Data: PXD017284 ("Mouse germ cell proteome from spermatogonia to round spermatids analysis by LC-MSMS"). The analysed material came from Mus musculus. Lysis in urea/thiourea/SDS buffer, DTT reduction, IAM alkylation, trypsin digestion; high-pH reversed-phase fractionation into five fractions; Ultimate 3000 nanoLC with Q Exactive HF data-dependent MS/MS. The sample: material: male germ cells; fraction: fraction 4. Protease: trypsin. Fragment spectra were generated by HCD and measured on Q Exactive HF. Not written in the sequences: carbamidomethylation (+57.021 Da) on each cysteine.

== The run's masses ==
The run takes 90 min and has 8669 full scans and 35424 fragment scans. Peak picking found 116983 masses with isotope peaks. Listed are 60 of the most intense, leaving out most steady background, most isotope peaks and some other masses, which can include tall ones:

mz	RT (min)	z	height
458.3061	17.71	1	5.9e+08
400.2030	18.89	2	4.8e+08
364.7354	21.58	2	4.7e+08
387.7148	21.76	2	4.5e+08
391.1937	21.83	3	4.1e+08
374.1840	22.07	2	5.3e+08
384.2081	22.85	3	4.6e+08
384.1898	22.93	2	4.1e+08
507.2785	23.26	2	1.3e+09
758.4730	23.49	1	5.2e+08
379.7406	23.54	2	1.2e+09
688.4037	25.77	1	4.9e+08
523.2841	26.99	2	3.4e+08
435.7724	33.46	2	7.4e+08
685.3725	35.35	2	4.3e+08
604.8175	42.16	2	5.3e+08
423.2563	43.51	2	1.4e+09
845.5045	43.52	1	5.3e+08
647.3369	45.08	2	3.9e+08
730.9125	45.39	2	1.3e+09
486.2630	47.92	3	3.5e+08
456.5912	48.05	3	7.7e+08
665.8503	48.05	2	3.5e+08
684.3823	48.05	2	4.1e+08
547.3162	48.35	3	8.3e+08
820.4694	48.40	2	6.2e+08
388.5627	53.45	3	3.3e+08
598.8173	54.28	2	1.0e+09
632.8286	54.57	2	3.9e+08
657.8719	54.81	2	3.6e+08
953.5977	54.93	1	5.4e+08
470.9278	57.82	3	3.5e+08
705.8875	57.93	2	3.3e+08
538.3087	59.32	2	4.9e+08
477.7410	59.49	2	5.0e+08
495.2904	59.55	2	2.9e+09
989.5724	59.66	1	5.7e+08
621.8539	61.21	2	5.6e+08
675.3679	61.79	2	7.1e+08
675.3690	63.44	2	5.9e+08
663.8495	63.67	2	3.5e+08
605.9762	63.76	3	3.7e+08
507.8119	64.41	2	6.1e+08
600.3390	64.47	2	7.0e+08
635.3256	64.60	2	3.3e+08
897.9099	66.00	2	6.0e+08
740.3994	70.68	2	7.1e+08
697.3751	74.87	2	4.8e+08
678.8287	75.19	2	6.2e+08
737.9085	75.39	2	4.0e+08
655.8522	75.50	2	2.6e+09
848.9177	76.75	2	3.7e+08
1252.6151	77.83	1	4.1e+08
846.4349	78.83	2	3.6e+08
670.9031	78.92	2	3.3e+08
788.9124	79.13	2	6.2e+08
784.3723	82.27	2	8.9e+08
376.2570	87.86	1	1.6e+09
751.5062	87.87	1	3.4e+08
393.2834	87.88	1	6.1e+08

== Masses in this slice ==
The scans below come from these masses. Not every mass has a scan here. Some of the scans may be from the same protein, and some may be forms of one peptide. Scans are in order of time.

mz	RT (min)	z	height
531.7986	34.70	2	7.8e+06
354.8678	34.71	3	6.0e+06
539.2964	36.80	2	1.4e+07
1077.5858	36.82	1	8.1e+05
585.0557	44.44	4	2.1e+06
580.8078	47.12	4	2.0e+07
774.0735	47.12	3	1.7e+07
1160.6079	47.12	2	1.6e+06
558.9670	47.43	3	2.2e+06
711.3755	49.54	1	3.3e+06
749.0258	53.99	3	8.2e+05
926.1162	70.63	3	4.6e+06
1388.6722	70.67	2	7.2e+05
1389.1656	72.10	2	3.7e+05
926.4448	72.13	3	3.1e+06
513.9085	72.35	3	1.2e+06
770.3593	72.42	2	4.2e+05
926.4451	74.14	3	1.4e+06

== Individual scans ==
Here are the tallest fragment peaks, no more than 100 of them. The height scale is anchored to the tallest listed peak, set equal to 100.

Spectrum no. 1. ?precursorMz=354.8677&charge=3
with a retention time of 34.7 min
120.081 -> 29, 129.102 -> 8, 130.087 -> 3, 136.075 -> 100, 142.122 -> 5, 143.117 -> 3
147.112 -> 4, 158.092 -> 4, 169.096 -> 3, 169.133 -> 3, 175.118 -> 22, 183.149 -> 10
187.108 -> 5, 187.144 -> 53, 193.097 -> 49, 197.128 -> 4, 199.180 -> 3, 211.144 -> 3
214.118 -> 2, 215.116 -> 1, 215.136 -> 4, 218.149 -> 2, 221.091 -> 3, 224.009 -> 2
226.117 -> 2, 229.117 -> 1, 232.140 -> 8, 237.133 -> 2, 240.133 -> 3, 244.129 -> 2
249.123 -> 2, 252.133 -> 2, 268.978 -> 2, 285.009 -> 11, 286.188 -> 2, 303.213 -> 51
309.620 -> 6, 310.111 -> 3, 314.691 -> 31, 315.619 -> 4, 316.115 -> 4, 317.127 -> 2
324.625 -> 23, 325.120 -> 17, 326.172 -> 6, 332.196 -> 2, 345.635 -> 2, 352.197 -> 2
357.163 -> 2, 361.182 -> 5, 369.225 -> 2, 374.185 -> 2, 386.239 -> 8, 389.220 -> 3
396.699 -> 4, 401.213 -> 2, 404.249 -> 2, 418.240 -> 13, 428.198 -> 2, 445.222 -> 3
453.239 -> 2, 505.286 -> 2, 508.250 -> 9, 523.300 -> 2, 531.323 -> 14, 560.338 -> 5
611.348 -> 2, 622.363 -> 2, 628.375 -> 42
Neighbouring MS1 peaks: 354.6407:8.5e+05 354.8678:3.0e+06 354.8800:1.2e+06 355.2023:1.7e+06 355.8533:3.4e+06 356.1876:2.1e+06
Top hit: GYTIPIDKR (prob. 0.50); else GYTIPLDKR (prob. 0.50)
The sequence fits with Ile and with Leu.
From: SNW domain-containing protein 1 (Snw1, Q9CSN1)
Annotation (best match): imm. Y 136.075 | y1-17 158.092 | y1 175.118 | int(IP-28) 183.149 | int(TI-28) 187.144 | a2 193.097 | int(TI-18) 197.128 | int(IP) 211.144 | int(TI) 215.136 | b2 221.091 | int(ID) 229.117 | int(DK) 244.129 | y2-17 286.188 | y2 303.213 | y5^2 314.691 | int(PID) 326.172 | y3-17 401.213 | y3 418.240 | y4 531.323 | y5-17 611.348 | y5 628.375

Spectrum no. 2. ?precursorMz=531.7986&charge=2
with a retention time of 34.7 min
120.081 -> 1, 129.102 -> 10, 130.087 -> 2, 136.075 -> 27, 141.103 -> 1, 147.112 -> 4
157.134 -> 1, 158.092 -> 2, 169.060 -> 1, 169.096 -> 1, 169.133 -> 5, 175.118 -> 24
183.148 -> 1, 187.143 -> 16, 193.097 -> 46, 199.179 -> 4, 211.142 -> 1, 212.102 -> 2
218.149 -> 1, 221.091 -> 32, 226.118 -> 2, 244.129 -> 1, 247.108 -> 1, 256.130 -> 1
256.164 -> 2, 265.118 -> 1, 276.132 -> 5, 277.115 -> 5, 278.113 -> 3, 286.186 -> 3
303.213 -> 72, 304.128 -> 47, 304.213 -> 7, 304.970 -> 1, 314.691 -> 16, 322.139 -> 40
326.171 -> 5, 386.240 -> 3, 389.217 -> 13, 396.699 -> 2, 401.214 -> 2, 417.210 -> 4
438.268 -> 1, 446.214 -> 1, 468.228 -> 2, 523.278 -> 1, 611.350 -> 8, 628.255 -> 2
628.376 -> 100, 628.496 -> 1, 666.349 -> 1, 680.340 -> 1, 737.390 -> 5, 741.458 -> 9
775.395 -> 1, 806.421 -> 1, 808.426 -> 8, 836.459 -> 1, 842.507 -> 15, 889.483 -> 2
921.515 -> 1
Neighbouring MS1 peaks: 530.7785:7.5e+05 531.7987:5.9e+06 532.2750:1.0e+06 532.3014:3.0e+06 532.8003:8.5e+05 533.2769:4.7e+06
Top hit: GYTIPIDKR (prob. 0.50); else GYTIPLDKR (prob. 0.50)
The sequence fits with Ile and with Leu.
From: SNW domain-containing protein 1 (Snw1, Q9CSN1)
Annotation (best match): imm. Y 136.075 | y1-17 158.092 | y1 175.118 | int(IP-28) 183.148 | a2 193.097 | int(IP) 211.142 | b2 221.091 | int(DK) 244.129 | int(YT-18) 247.108 | int(YT) 265.118 | y2-17 286.186 | y2 303.213 | b3-18 304.128 | y5^2 314.691 | b3 322.139 | int(PID) 326.171 | y3-17 401.214 | b4-18 417.210 | y5-17 611.350 | y5 628.376 | y6 741.458 | y7 842.507

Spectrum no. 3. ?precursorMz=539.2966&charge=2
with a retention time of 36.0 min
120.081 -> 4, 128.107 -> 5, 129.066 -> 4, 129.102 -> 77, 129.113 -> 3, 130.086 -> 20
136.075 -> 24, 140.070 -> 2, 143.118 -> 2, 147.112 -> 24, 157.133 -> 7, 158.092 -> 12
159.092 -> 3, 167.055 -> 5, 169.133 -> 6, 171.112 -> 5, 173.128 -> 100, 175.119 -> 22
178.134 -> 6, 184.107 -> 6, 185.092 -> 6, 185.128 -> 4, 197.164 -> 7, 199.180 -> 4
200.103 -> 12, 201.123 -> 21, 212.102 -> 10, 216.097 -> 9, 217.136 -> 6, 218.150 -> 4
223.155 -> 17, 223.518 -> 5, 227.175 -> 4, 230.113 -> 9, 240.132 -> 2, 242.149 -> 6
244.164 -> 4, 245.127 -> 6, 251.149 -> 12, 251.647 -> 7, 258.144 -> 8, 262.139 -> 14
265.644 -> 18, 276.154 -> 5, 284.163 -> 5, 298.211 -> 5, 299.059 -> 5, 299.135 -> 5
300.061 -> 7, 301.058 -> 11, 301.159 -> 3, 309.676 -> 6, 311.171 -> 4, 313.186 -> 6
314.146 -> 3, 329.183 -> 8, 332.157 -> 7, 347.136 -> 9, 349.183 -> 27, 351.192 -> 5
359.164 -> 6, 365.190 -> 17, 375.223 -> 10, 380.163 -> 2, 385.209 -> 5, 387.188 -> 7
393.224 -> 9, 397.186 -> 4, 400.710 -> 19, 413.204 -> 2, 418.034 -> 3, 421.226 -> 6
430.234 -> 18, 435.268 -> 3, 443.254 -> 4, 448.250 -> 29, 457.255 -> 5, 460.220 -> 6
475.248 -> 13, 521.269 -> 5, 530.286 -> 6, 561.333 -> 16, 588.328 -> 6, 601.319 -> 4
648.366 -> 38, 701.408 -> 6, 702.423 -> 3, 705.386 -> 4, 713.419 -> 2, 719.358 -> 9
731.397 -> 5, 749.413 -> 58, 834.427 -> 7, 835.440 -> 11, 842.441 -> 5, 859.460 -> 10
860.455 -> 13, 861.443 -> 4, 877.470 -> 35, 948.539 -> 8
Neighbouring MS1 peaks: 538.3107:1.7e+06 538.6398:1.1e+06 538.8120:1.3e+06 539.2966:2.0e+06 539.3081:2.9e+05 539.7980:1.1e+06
Top hit: SLQTSLVSSR (prob. 0.99)
From: SNW domain-containing protein 1 (Snw1, Q9CSN1)
Annotation: imm. R 129.113 | y1-17 158.092 | a2 173.128 | y1 175.119 | b2 201.123 | int(QT-18) 212.102 | int(QT) 230.113 | int(LQ) 242.149 | y2-17 245.127 | b3-18 311.171 | b3 329.183 | y3-17 332.157 | y3 349.183 | b4-17 413.204 | y4 448.250 | y5 561.333 | y6 648.366 | y7-18 731.397 | y7 749.413 | y8-18 859.460 | y8 877.470

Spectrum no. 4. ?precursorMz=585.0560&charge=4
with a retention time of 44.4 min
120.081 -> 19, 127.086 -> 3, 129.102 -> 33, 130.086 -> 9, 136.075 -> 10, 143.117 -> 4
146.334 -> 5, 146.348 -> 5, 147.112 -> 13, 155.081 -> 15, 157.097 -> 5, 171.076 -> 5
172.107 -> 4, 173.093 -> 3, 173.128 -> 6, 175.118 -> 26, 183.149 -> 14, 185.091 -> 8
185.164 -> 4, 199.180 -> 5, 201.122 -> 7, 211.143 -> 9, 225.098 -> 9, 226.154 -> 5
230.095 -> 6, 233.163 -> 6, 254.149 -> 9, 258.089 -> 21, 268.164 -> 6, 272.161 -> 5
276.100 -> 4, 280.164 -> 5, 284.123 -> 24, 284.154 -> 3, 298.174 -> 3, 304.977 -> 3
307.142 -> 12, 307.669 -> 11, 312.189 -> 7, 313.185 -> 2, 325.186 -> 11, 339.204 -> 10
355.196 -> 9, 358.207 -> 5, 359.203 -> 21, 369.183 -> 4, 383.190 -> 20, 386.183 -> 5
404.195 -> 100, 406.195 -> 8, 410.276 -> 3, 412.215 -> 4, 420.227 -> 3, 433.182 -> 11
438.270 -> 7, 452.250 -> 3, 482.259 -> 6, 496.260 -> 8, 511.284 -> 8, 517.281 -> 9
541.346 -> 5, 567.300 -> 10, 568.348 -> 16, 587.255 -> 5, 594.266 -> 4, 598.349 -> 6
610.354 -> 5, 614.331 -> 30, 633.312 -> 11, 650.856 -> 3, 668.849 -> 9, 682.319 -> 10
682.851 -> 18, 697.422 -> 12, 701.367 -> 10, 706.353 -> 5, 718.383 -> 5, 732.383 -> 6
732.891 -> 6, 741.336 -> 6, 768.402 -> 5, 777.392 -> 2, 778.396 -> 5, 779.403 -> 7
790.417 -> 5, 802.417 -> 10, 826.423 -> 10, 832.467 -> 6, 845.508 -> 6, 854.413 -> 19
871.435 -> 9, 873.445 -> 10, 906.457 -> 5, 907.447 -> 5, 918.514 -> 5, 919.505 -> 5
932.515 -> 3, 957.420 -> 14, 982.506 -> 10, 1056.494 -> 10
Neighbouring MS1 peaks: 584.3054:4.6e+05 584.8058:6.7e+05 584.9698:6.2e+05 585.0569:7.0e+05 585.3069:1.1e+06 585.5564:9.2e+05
Top hit: M[Oxidation]ERPGPGIKPGEVVATSPLPCK with an M+1 precursor (prob. 0.90); else MERP[Oxidation]GPGIKPGEVVATSPLPCK with an M+1 precursor (prob. 0.05)
The doubt is over which residue is modified.
From: Inositol-3-phosphate synthase 1 (Isyna1, Q9JHU9)
Annotation (best match): y1-18 129.102 | y1-17 130.086 | y1 147.112 | int(VAT-18) 254.149 | int(PGI) 268.164 | int(VAT) 272.161 | int(SPL-18) 280.164 | int(PGE) 284.123 | int(SPL) 298.174 | y2 307.142 | y5^2 307.669 | int(GPGI) 325.186 | int(PGEV) 383.190 | y3-18 386.183 | y3 404.195 | int(KPGE) 412.215 | b3 433.182 | int(PGEVV) 482.259 | y4 517.281 | b5 587.255 | y5 614.331 | b12^2 633.312 | y13-18^2 668.849 | b13^2 682.851 | y6 701.367 | b14^2 732.383 | y14-18^2 732.891 | b7 741.336 | parent^3 779.403 | b8-64 790.417 | y7 802.417 | a8 826.423 | b8 854.413 | y8 873.445 | b9-64 918.514 | b9 982.506

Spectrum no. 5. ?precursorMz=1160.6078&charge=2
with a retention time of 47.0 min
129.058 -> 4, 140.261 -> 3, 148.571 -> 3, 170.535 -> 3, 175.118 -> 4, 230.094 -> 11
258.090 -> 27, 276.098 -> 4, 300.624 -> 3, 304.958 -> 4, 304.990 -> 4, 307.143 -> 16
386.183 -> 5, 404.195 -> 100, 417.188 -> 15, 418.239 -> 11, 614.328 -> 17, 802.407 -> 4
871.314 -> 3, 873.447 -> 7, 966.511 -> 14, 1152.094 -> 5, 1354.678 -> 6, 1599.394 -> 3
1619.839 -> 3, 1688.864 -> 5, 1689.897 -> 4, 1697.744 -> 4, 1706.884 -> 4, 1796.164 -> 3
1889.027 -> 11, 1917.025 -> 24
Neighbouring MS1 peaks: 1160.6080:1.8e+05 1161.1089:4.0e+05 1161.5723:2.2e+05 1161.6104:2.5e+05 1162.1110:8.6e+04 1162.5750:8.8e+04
Top hit: MERPGPGIKPGEVVATSPLPCK (prob. 0.90)
From: Inositol-3-phosphate synthase 1 (Isyna1, Q9JHU9)
Annotation: int(PC-28) 230.094 | int(PC) 258.090 | y2 307.143 | y3-18 386.183 | y3 404.195 | b3 417.188 | y5 614.328 | y7 802.407 | y8 873.447 | b9 966.511 | parent-17^2 1152.094 | y13 1354.678 | b16 1619.839 | b17-18 1688.864 | b17 1706.884 | a19 1889.027 | b19 1917.025

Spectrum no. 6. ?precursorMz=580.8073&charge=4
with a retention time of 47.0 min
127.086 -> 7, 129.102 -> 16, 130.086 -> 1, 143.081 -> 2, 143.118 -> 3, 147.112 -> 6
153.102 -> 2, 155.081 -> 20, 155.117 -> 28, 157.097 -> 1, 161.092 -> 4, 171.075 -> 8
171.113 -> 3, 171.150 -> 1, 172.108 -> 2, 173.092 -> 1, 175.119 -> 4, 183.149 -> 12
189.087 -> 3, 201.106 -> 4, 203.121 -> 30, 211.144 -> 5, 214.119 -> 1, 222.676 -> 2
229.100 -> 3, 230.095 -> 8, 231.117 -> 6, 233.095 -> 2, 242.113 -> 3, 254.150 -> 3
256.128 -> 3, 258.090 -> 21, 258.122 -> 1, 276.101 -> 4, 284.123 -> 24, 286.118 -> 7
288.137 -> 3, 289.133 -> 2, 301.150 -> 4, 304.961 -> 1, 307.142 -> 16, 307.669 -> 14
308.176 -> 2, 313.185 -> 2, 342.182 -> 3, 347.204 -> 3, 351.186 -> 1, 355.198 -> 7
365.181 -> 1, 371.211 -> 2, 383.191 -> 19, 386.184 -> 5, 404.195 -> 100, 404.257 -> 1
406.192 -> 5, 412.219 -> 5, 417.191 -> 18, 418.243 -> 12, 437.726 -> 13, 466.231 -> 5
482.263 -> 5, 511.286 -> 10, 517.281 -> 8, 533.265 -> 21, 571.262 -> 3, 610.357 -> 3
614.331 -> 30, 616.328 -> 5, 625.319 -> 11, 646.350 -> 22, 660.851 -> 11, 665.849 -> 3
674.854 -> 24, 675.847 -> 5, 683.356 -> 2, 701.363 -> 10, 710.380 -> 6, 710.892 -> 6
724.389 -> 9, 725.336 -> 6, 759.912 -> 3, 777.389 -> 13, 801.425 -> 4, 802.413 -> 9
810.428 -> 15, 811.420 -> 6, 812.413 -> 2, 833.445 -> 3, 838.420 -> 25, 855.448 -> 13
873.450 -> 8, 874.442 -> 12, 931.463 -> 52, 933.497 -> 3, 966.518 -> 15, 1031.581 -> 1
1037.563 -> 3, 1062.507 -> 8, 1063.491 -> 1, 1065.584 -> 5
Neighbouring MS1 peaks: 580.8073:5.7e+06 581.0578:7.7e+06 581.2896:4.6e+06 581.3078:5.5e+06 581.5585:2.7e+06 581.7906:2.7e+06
The same neutral mass as scan 5, at another charge and at about the same time. Recurring here: scan 5's b3, b9, y2, y3, y5, y7 and y8.
Top hit: MERPGPGIKPGEVVATSPLPCK (prob. 0.99)
From: Inositol-3-phosphate synthase 1 (Isyna1, Q9JHU9)
Annotation: int(PG-28) 127.086 | y1-18 129.102 | y1-17 130.086 | int(GI-28) 143.118 | y1 147.112 | int(PG) 155.081 | int(TS-28) 161.092 | int(TS-18) 171.075 | int(GI) 171.113 | int(AT) 173.092 | int(PL-28) 183.149 | int(TS) 189.087 | int(PL) 211.144 | int(PC-28) 230.095 | a2 233.095 | int(PC) 258.090 | int(PGE) 284.123 | y2-18 289.133 | y2 307.142 | y5^2 307.669 | y6-18^2 342.182 | y6^2 351.186 | b10^3 355.198 | int(PGEV) 383.191 | y3-18 386.184 | y3 404.195 | int(KPGE) 412.219 | b3 417.191 | int(PGEVV) 482.263 | y4 517.281 | b5 571.262 | y5 614.331 | b12^2 625.319 | b13-18^2 665.849 | b13^2 674.854 | y6-18 683.356 | y6 701.363 | b14^2 724.389 | b7 725.336 | b15^2 759.912 | b16-18^2 801.425 | y7 802.413 | b16^2 810.428 | b8 838.420 | y8 873.450 | b9 966.518
Likely also present: VMGPMLDAATR, charge 2, m/z 581.29; its peaks: y1 175.119 | b2 231.117 | b3 288.137 | y3 347.204 | y5 533.265 | y6 646.350 | y7 777.389 | y8 874.442 | y9 931.463 | y10 1062.507

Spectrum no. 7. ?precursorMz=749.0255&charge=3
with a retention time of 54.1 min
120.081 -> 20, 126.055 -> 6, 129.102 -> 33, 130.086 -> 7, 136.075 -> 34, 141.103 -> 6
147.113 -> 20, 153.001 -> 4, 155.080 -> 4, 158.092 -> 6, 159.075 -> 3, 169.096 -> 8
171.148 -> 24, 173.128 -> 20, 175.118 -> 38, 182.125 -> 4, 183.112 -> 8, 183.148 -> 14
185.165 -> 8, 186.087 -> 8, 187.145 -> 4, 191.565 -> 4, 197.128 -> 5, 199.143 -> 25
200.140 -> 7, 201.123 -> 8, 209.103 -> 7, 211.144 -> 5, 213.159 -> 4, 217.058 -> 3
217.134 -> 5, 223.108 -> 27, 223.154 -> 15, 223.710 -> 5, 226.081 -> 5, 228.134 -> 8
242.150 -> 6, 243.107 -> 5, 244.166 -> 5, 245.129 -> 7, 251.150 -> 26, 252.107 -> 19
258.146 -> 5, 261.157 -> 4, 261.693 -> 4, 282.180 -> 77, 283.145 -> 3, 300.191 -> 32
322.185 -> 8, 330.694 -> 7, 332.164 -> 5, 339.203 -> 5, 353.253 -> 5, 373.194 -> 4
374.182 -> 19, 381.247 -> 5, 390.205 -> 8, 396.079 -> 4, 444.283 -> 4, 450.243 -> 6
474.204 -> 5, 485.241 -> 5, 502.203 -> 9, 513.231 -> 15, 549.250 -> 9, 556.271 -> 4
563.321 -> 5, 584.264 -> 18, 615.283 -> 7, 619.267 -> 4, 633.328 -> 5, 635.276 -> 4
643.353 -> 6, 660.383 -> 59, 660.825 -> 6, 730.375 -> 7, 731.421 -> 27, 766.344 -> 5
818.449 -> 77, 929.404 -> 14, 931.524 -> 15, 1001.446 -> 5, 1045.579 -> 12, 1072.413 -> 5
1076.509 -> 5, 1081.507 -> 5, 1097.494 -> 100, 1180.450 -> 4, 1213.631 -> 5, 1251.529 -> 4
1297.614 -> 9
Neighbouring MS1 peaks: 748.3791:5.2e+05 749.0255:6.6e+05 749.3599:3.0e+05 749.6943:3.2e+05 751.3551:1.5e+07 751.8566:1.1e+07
Top hit: SYNHLGNNDGQNLSAPLQFR (prob. 0.99)
From: Inositol-3-phosphate synthase 1 (Isyna1, Q9JHU9)
Annotation: imm. F 120.081 | imm. Y 136.075 | y1-17 158.092 | y1 175.118 | a2 223.108 | int(APL) 282.180 | y2 322.185 | y5^2 330.694 | int(PLQ) 339.203 | y3 450.243 | a4 474.204 | b4 502.203 | y4 563.321 | b5 615.283 | y5-17 643.353 | y5 660.383 | y13^2 730.375 | y6 731.421 | y7 818.449 | y8 931.524 | y9 1045.579 | y11-17 1213.631

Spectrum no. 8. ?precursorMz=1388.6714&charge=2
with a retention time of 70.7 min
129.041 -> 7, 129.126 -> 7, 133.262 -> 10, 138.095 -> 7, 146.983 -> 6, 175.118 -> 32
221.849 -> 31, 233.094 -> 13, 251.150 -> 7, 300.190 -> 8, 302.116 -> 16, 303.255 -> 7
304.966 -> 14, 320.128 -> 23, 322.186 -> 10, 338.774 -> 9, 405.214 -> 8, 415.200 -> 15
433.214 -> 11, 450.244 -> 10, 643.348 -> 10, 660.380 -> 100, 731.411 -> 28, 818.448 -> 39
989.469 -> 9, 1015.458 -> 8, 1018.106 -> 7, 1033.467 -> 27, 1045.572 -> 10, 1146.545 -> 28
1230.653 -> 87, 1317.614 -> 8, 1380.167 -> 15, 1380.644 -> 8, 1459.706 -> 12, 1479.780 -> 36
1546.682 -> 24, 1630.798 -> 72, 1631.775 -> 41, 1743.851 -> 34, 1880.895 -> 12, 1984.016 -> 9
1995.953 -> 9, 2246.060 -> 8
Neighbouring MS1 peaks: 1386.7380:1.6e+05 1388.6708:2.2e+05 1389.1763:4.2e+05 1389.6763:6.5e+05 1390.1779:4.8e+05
Relative to scan 7, the neutral mass is about 531.27 Da heavier. The peaks in common include scan 7's y1, y2, y3, y5, y6, y7 and y9. Moved by the same mass: that scan's b4 to 1033.467 (b9 here), b5 to 1146.545 (b10 here).
Top hit: TMSIVSYNHLGNNDGQNLSAPLQFR (prob. 0.99)
From: Inositol-3-phosphate synthase 1 (Isyna1, Q9JHU9)
Annotation: y1 175.118 | b2 233.094 | int(HL) 251.150 | int(SIV) 300.190 | b3-18 302.116 | b3 320.128 | y2 322.186 | a4 405.214 | b4-18 415.200 | b4 433.214 | y3 450.244 | y5-17 643.348 | y5 660.380 | y6 731.411 | y7 818.448 | y18-17^2 989.469 | b9-18 1015.458 | b9 1033.467 | y9 1045.572 | b10 1146.545 | y11 1230.653 | b12 1317.614 | parent-17^2 1380.167 | y13 1459.706 | b14 1546.682 | y15 1630.798 | y16 1743.851 | y17 1880.895

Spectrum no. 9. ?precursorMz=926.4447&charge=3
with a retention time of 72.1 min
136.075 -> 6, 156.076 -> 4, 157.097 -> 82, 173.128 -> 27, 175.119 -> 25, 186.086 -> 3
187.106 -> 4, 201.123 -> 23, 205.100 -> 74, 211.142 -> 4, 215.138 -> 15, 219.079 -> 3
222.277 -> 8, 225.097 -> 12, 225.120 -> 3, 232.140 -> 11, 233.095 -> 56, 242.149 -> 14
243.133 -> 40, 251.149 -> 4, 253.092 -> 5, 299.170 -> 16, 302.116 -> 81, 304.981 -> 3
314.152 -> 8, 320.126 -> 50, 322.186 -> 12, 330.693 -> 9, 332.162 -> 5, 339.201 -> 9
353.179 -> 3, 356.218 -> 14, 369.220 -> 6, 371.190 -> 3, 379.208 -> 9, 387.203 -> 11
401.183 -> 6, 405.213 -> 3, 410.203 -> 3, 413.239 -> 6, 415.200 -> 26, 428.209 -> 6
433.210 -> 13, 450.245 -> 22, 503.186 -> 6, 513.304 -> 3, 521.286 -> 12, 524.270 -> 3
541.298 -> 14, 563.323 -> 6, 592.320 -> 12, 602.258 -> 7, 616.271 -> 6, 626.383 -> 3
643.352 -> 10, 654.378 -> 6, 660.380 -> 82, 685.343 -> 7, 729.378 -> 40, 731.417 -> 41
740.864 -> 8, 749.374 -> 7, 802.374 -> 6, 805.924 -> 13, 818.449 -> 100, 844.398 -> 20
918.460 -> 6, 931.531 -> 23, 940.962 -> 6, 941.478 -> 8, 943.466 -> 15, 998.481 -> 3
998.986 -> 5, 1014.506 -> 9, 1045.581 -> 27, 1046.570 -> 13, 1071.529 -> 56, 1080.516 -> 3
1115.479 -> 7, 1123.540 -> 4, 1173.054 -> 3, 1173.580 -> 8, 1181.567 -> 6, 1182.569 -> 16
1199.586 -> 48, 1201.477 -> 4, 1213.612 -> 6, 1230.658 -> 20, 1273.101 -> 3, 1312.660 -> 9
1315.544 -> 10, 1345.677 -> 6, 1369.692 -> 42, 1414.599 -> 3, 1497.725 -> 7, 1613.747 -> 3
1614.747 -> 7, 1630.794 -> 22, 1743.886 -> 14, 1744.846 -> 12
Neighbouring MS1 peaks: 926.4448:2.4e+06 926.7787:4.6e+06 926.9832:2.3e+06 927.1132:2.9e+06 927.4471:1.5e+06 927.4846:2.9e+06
Compared with scan 8, this peptide measures about 0.98 Da heavier. Recurring here: that scan's y3, y5, y6, y7, y9, y11, y15 and y16.
Top hit: TMSIVSYN[Deamidated]HLGNNDGQNLSAPLQFR (prob. 0.90); else TMSIVSYNHLGNN[Deamidated]DGQNLSAPLQFR (prob. 0.05)
The doubt is over which residue is modified.
From: Inositol-3-phosphate synthase 1 (Isyna1, Q9JHU9)
Annotation (best match): imm. Y 136.075 | int(SI-28) 173.128 | y1 175.119 | int(GQ) 186.086 | int(VS) 187.106 | int(SI) 201.123 | a2 205.100 | int(PL) 211.142 | int(MS) 219.079 | int(N[Deamidated]H-28) 225.097 | b2 233.095 | int(LQ) 242.149 | int(HL) 251.149 | int(N[Deamidated]H) 253.092 | b3-18 302.116 | int(MSI-18) 314.152 | b3 320.126 | y2 322.186 | y5^2 330.693 | int(MSI) 332.162 | int(PLQ) 339.201 | a4 405.213 | b4-18 415.200 | b4 433.210 | y3 450.245 | int(SYN[Deamidated]H) 503.186 | y4 563.323 | y5-17 643.352 | y5 660.380 | y6 731.417 | y7 818.449 | y8 931.531 | y17^2 940.962 | y18^2 998.481 | y18^2 iso1 998.986 | y9 1045.581 | y20^2 1123.540 | y21^2 1173.054 | y11-17 1213.612 | y11 1230.658 | y23^2 1273.101 | y12 1345.677 | y15-17 1613.747 | y15 1630.794 | y16 1743.886

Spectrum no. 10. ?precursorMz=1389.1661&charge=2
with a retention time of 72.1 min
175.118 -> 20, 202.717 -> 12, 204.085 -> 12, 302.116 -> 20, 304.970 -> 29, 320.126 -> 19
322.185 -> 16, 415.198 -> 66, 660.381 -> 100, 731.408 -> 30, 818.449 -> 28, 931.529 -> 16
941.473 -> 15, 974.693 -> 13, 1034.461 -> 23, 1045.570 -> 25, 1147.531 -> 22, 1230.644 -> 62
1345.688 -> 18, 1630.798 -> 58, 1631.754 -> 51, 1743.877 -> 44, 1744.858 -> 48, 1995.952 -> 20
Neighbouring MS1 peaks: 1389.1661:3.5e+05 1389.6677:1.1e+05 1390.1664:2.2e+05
The same neutral mass as scan 9, at another charge and at about the same time. Shared peaks include that scan's y6, y7, y8, y9, y11, y12, y15 and y16.
Top hit: TMSIVSYN[Deamidated]HLGNNDGQNLSAPLQFR (prob. 0.90)
From: Inositol-3-phosphate synthase 1 (Isyna1, Q9JHU9)
Annotation: y1 175.118 | b3-18 302.116 | b3 320.126 | y2 322.185 | b4-18 415.198 | y5 660.381 | y6 731.408 | y7 818.449 | y8 931.529 | b9 1034.461 | y9 1045.570 | b10 1147.531 | y11 1230.644 | y12 1345.688 | y15 1630.798 | y16 1743.877 | y18 1995.952

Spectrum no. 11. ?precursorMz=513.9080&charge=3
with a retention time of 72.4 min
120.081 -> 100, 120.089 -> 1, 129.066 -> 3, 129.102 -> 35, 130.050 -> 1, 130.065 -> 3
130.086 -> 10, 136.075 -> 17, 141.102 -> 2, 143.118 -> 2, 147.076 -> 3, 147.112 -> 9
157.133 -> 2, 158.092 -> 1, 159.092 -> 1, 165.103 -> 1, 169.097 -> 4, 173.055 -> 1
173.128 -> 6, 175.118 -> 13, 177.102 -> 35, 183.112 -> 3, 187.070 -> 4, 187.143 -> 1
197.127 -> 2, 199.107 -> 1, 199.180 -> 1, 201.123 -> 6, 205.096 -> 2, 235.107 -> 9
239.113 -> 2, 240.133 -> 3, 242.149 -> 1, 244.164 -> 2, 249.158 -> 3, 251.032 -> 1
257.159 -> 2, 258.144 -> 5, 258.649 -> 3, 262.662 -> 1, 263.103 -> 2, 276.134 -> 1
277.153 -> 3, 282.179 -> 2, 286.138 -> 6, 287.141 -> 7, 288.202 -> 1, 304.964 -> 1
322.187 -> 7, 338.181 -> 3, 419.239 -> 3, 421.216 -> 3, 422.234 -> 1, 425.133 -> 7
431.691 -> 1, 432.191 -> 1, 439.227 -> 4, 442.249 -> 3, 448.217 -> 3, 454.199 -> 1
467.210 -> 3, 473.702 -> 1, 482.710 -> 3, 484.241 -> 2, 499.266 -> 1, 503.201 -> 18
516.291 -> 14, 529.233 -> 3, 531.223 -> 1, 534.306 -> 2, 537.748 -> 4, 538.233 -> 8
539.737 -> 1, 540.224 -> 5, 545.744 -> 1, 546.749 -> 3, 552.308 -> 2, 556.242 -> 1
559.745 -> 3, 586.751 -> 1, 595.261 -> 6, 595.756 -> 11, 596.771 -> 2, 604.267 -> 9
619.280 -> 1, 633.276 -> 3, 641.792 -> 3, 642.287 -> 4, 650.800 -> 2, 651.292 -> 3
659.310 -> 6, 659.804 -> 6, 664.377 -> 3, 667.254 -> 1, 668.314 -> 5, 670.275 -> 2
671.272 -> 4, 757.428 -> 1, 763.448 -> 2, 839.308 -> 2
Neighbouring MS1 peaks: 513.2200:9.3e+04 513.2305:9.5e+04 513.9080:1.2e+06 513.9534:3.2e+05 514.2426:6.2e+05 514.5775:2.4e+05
Top hit: GFKDQIYDIFQK and a calcium ion in place of two protons (+37.947 Da), position not fixed by the fragments (prob. 0.90)
From: Eukaryotic initiation factor 4A-I (Eif4a1, P60843)
Annotation: imm. F 120.081 | y1-18 129.102 | y1-17 130.086 | imm. Y 136.075 | y1 147.112 | b3-18^2 158.092 | a2 177.102 | b2 205.096 | int(QI) 242.149 | int(IY-28) 249.158 | y2-18 257.159 | y2-17 258.144 | int(FQ) 276.134 | int(IY) 277.153 | y3 422.234 | b4 448.217 | b8^2 503.201 | y8-18^2 537.748 | y8^2 546.749 | b9^2 559.745 | y9-18^2 595.261 | y9-17^2 595.756 | y9^2 604.267 | b10^2 633.276 | y10-18^2 659.310 | y10-17^2 659.804 | y10^2 668.314 | y5-17 671.272

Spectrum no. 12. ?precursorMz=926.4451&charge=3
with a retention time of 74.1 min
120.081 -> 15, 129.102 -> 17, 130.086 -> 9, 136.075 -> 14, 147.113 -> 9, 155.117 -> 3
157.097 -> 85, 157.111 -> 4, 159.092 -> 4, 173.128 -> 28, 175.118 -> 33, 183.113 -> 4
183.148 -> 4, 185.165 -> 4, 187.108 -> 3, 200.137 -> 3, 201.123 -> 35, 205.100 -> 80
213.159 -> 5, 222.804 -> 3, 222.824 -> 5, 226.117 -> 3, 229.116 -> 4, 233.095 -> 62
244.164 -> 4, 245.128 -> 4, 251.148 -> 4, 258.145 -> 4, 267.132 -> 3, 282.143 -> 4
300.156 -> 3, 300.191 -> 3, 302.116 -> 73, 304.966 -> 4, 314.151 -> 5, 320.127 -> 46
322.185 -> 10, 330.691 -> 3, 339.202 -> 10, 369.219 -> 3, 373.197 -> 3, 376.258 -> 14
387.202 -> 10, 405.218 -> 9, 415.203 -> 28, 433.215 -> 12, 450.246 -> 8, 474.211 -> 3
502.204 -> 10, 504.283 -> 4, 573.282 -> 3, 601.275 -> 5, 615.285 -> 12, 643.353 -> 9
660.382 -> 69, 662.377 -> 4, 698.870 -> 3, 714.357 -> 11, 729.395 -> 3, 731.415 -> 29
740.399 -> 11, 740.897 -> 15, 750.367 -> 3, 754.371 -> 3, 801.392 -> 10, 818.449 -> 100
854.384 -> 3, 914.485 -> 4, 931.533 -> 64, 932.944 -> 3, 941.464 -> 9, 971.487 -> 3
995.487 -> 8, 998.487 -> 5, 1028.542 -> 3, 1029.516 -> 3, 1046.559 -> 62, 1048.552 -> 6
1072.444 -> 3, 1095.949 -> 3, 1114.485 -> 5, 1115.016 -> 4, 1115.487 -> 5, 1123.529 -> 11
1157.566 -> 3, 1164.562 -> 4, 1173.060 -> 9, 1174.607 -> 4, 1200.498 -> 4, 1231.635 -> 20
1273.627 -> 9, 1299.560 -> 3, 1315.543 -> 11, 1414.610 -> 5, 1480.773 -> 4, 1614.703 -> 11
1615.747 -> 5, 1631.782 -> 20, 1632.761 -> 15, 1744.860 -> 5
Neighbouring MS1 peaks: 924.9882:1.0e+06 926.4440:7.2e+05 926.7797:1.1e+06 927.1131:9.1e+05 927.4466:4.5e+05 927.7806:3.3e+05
Same precursor as scan 9, but 2 min later. A modification may sit on another residue here, which would move the fragments between the two sites. Shared peaks include that scan's y5, y5^2, y6, y7, y8, y18^2, y20^2 and y21^2.
Top hit: TMSIVSYNHLGNNDGQN[Deamidated]LSAPLQFR (prob. 0.99)
From: Inositol-3-phosphate synthase 1 (Isyna1, Q9JHU9)
Annotation: imm. F 120.081 | imm. Y 136.075 | int(SI-28) 173.128 | y1 175.118 | int(SI-18) 183.113 | int(IV-28) 185.165 | int(VS) 187.108 | int(SI) 201.123 | a2 205.100 | int(IV) 213.159 | int(N[Deamidated]L) 229.116 | b2 233.095 | int(HL) 251.148 | int(SIV) 300.191 | b3-18 302.116 | b3 320.127 | y2 322.185 | y5^2 330.691 | int(PLQ) 339.202 | a4 405.218 | b4-18 415.203 | b4 433.215 | y3 450.246 | int(SYNH) 502.204 | y5-17 643.353 | y5 660.382 | y6 731.415 | y7 818.449 | y8 931.533 | y17-17^2 932.944 | y17^2 941.464 | y18^2 998.487 | y9-18 1028.542 | y9 1046.559 | y20-17^2 1115.016 | y20^2 1123.529 | b22^2 1164.562 | y21^2 1173.060 | y10 1174.607 | y11 1231.635 | y15 1631.782 | y16 1744.860

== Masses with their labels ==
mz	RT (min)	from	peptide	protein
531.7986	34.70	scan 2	GYTIPIDKR (I or L uncertain)	Snw1
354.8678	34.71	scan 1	GYTIPIDKR (I or L uncertain)	Snw1
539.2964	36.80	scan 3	SLQTSLVSSR	Snw1
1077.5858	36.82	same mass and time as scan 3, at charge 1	SLQTSLVSSR	Snw1
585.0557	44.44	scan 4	M[Oxidation]ERPGPGIKPGEVVATSPLPCK with an M+1 precursor (site uncertain)	Isyna1
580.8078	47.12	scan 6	MERPGPGIKPGEVVATSPLPCK	Isyna1
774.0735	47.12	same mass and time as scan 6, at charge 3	MERPGPGIKPGEVVATSPLPCK	Isyna1
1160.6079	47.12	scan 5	MERPGPGIKPGEVVATSPLPCK	Isyna1
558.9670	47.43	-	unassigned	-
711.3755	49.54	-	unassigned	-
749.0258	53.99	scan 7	SYNHLGNNDGQNLSAPLQFR	Isyna1
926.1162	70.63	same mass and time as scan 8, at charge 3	TMSIVSYNHLGNNDGQNLSAPLQFR	Isyna1
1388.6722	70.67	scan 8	TMSIVSYNHLGNNDGQNLSAPLQFR	Isyna1
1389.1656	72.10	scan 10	TMSIVSYN[Deamidated]HLGNNDGQNLSAPLQFR	Isyna1
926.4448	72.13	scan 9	TMSIVSYN[Deamidated]HLGNNDGQNLSAPLQFR (site uncertain)	Isyna1
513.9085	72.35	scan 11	GFKDQIYDIFQK + a calcium ion in place of two protons (+37.947 Da) (site open)	Eif4a1
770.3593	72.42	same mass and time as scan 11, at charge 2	GFKDQIYDIFQK with a calcium ion in place of two protons (+37.947 Da); the site is not settled	Eif4a1
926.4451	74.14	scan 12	TMSIVSYNHLGNNDGQN[Deamidated]LSAPLQFR	Isyna1

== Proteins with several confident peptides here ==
- Scans 1, 2 and 3: 2 peptides of SNW domain-containing protein 1 (Snw1, Q9CSN1). These scans cover residues 29-38 and 259-267 of its 536 residues.
- Scans 4, 5, 6, 7, 8, 9, 10 and 12: 3 peptides of Inositol-3-phosphate synthase 1 (Isyna1, Q9JHU9). These scans cover residues 326-350 and 508-529 of its 557 residues.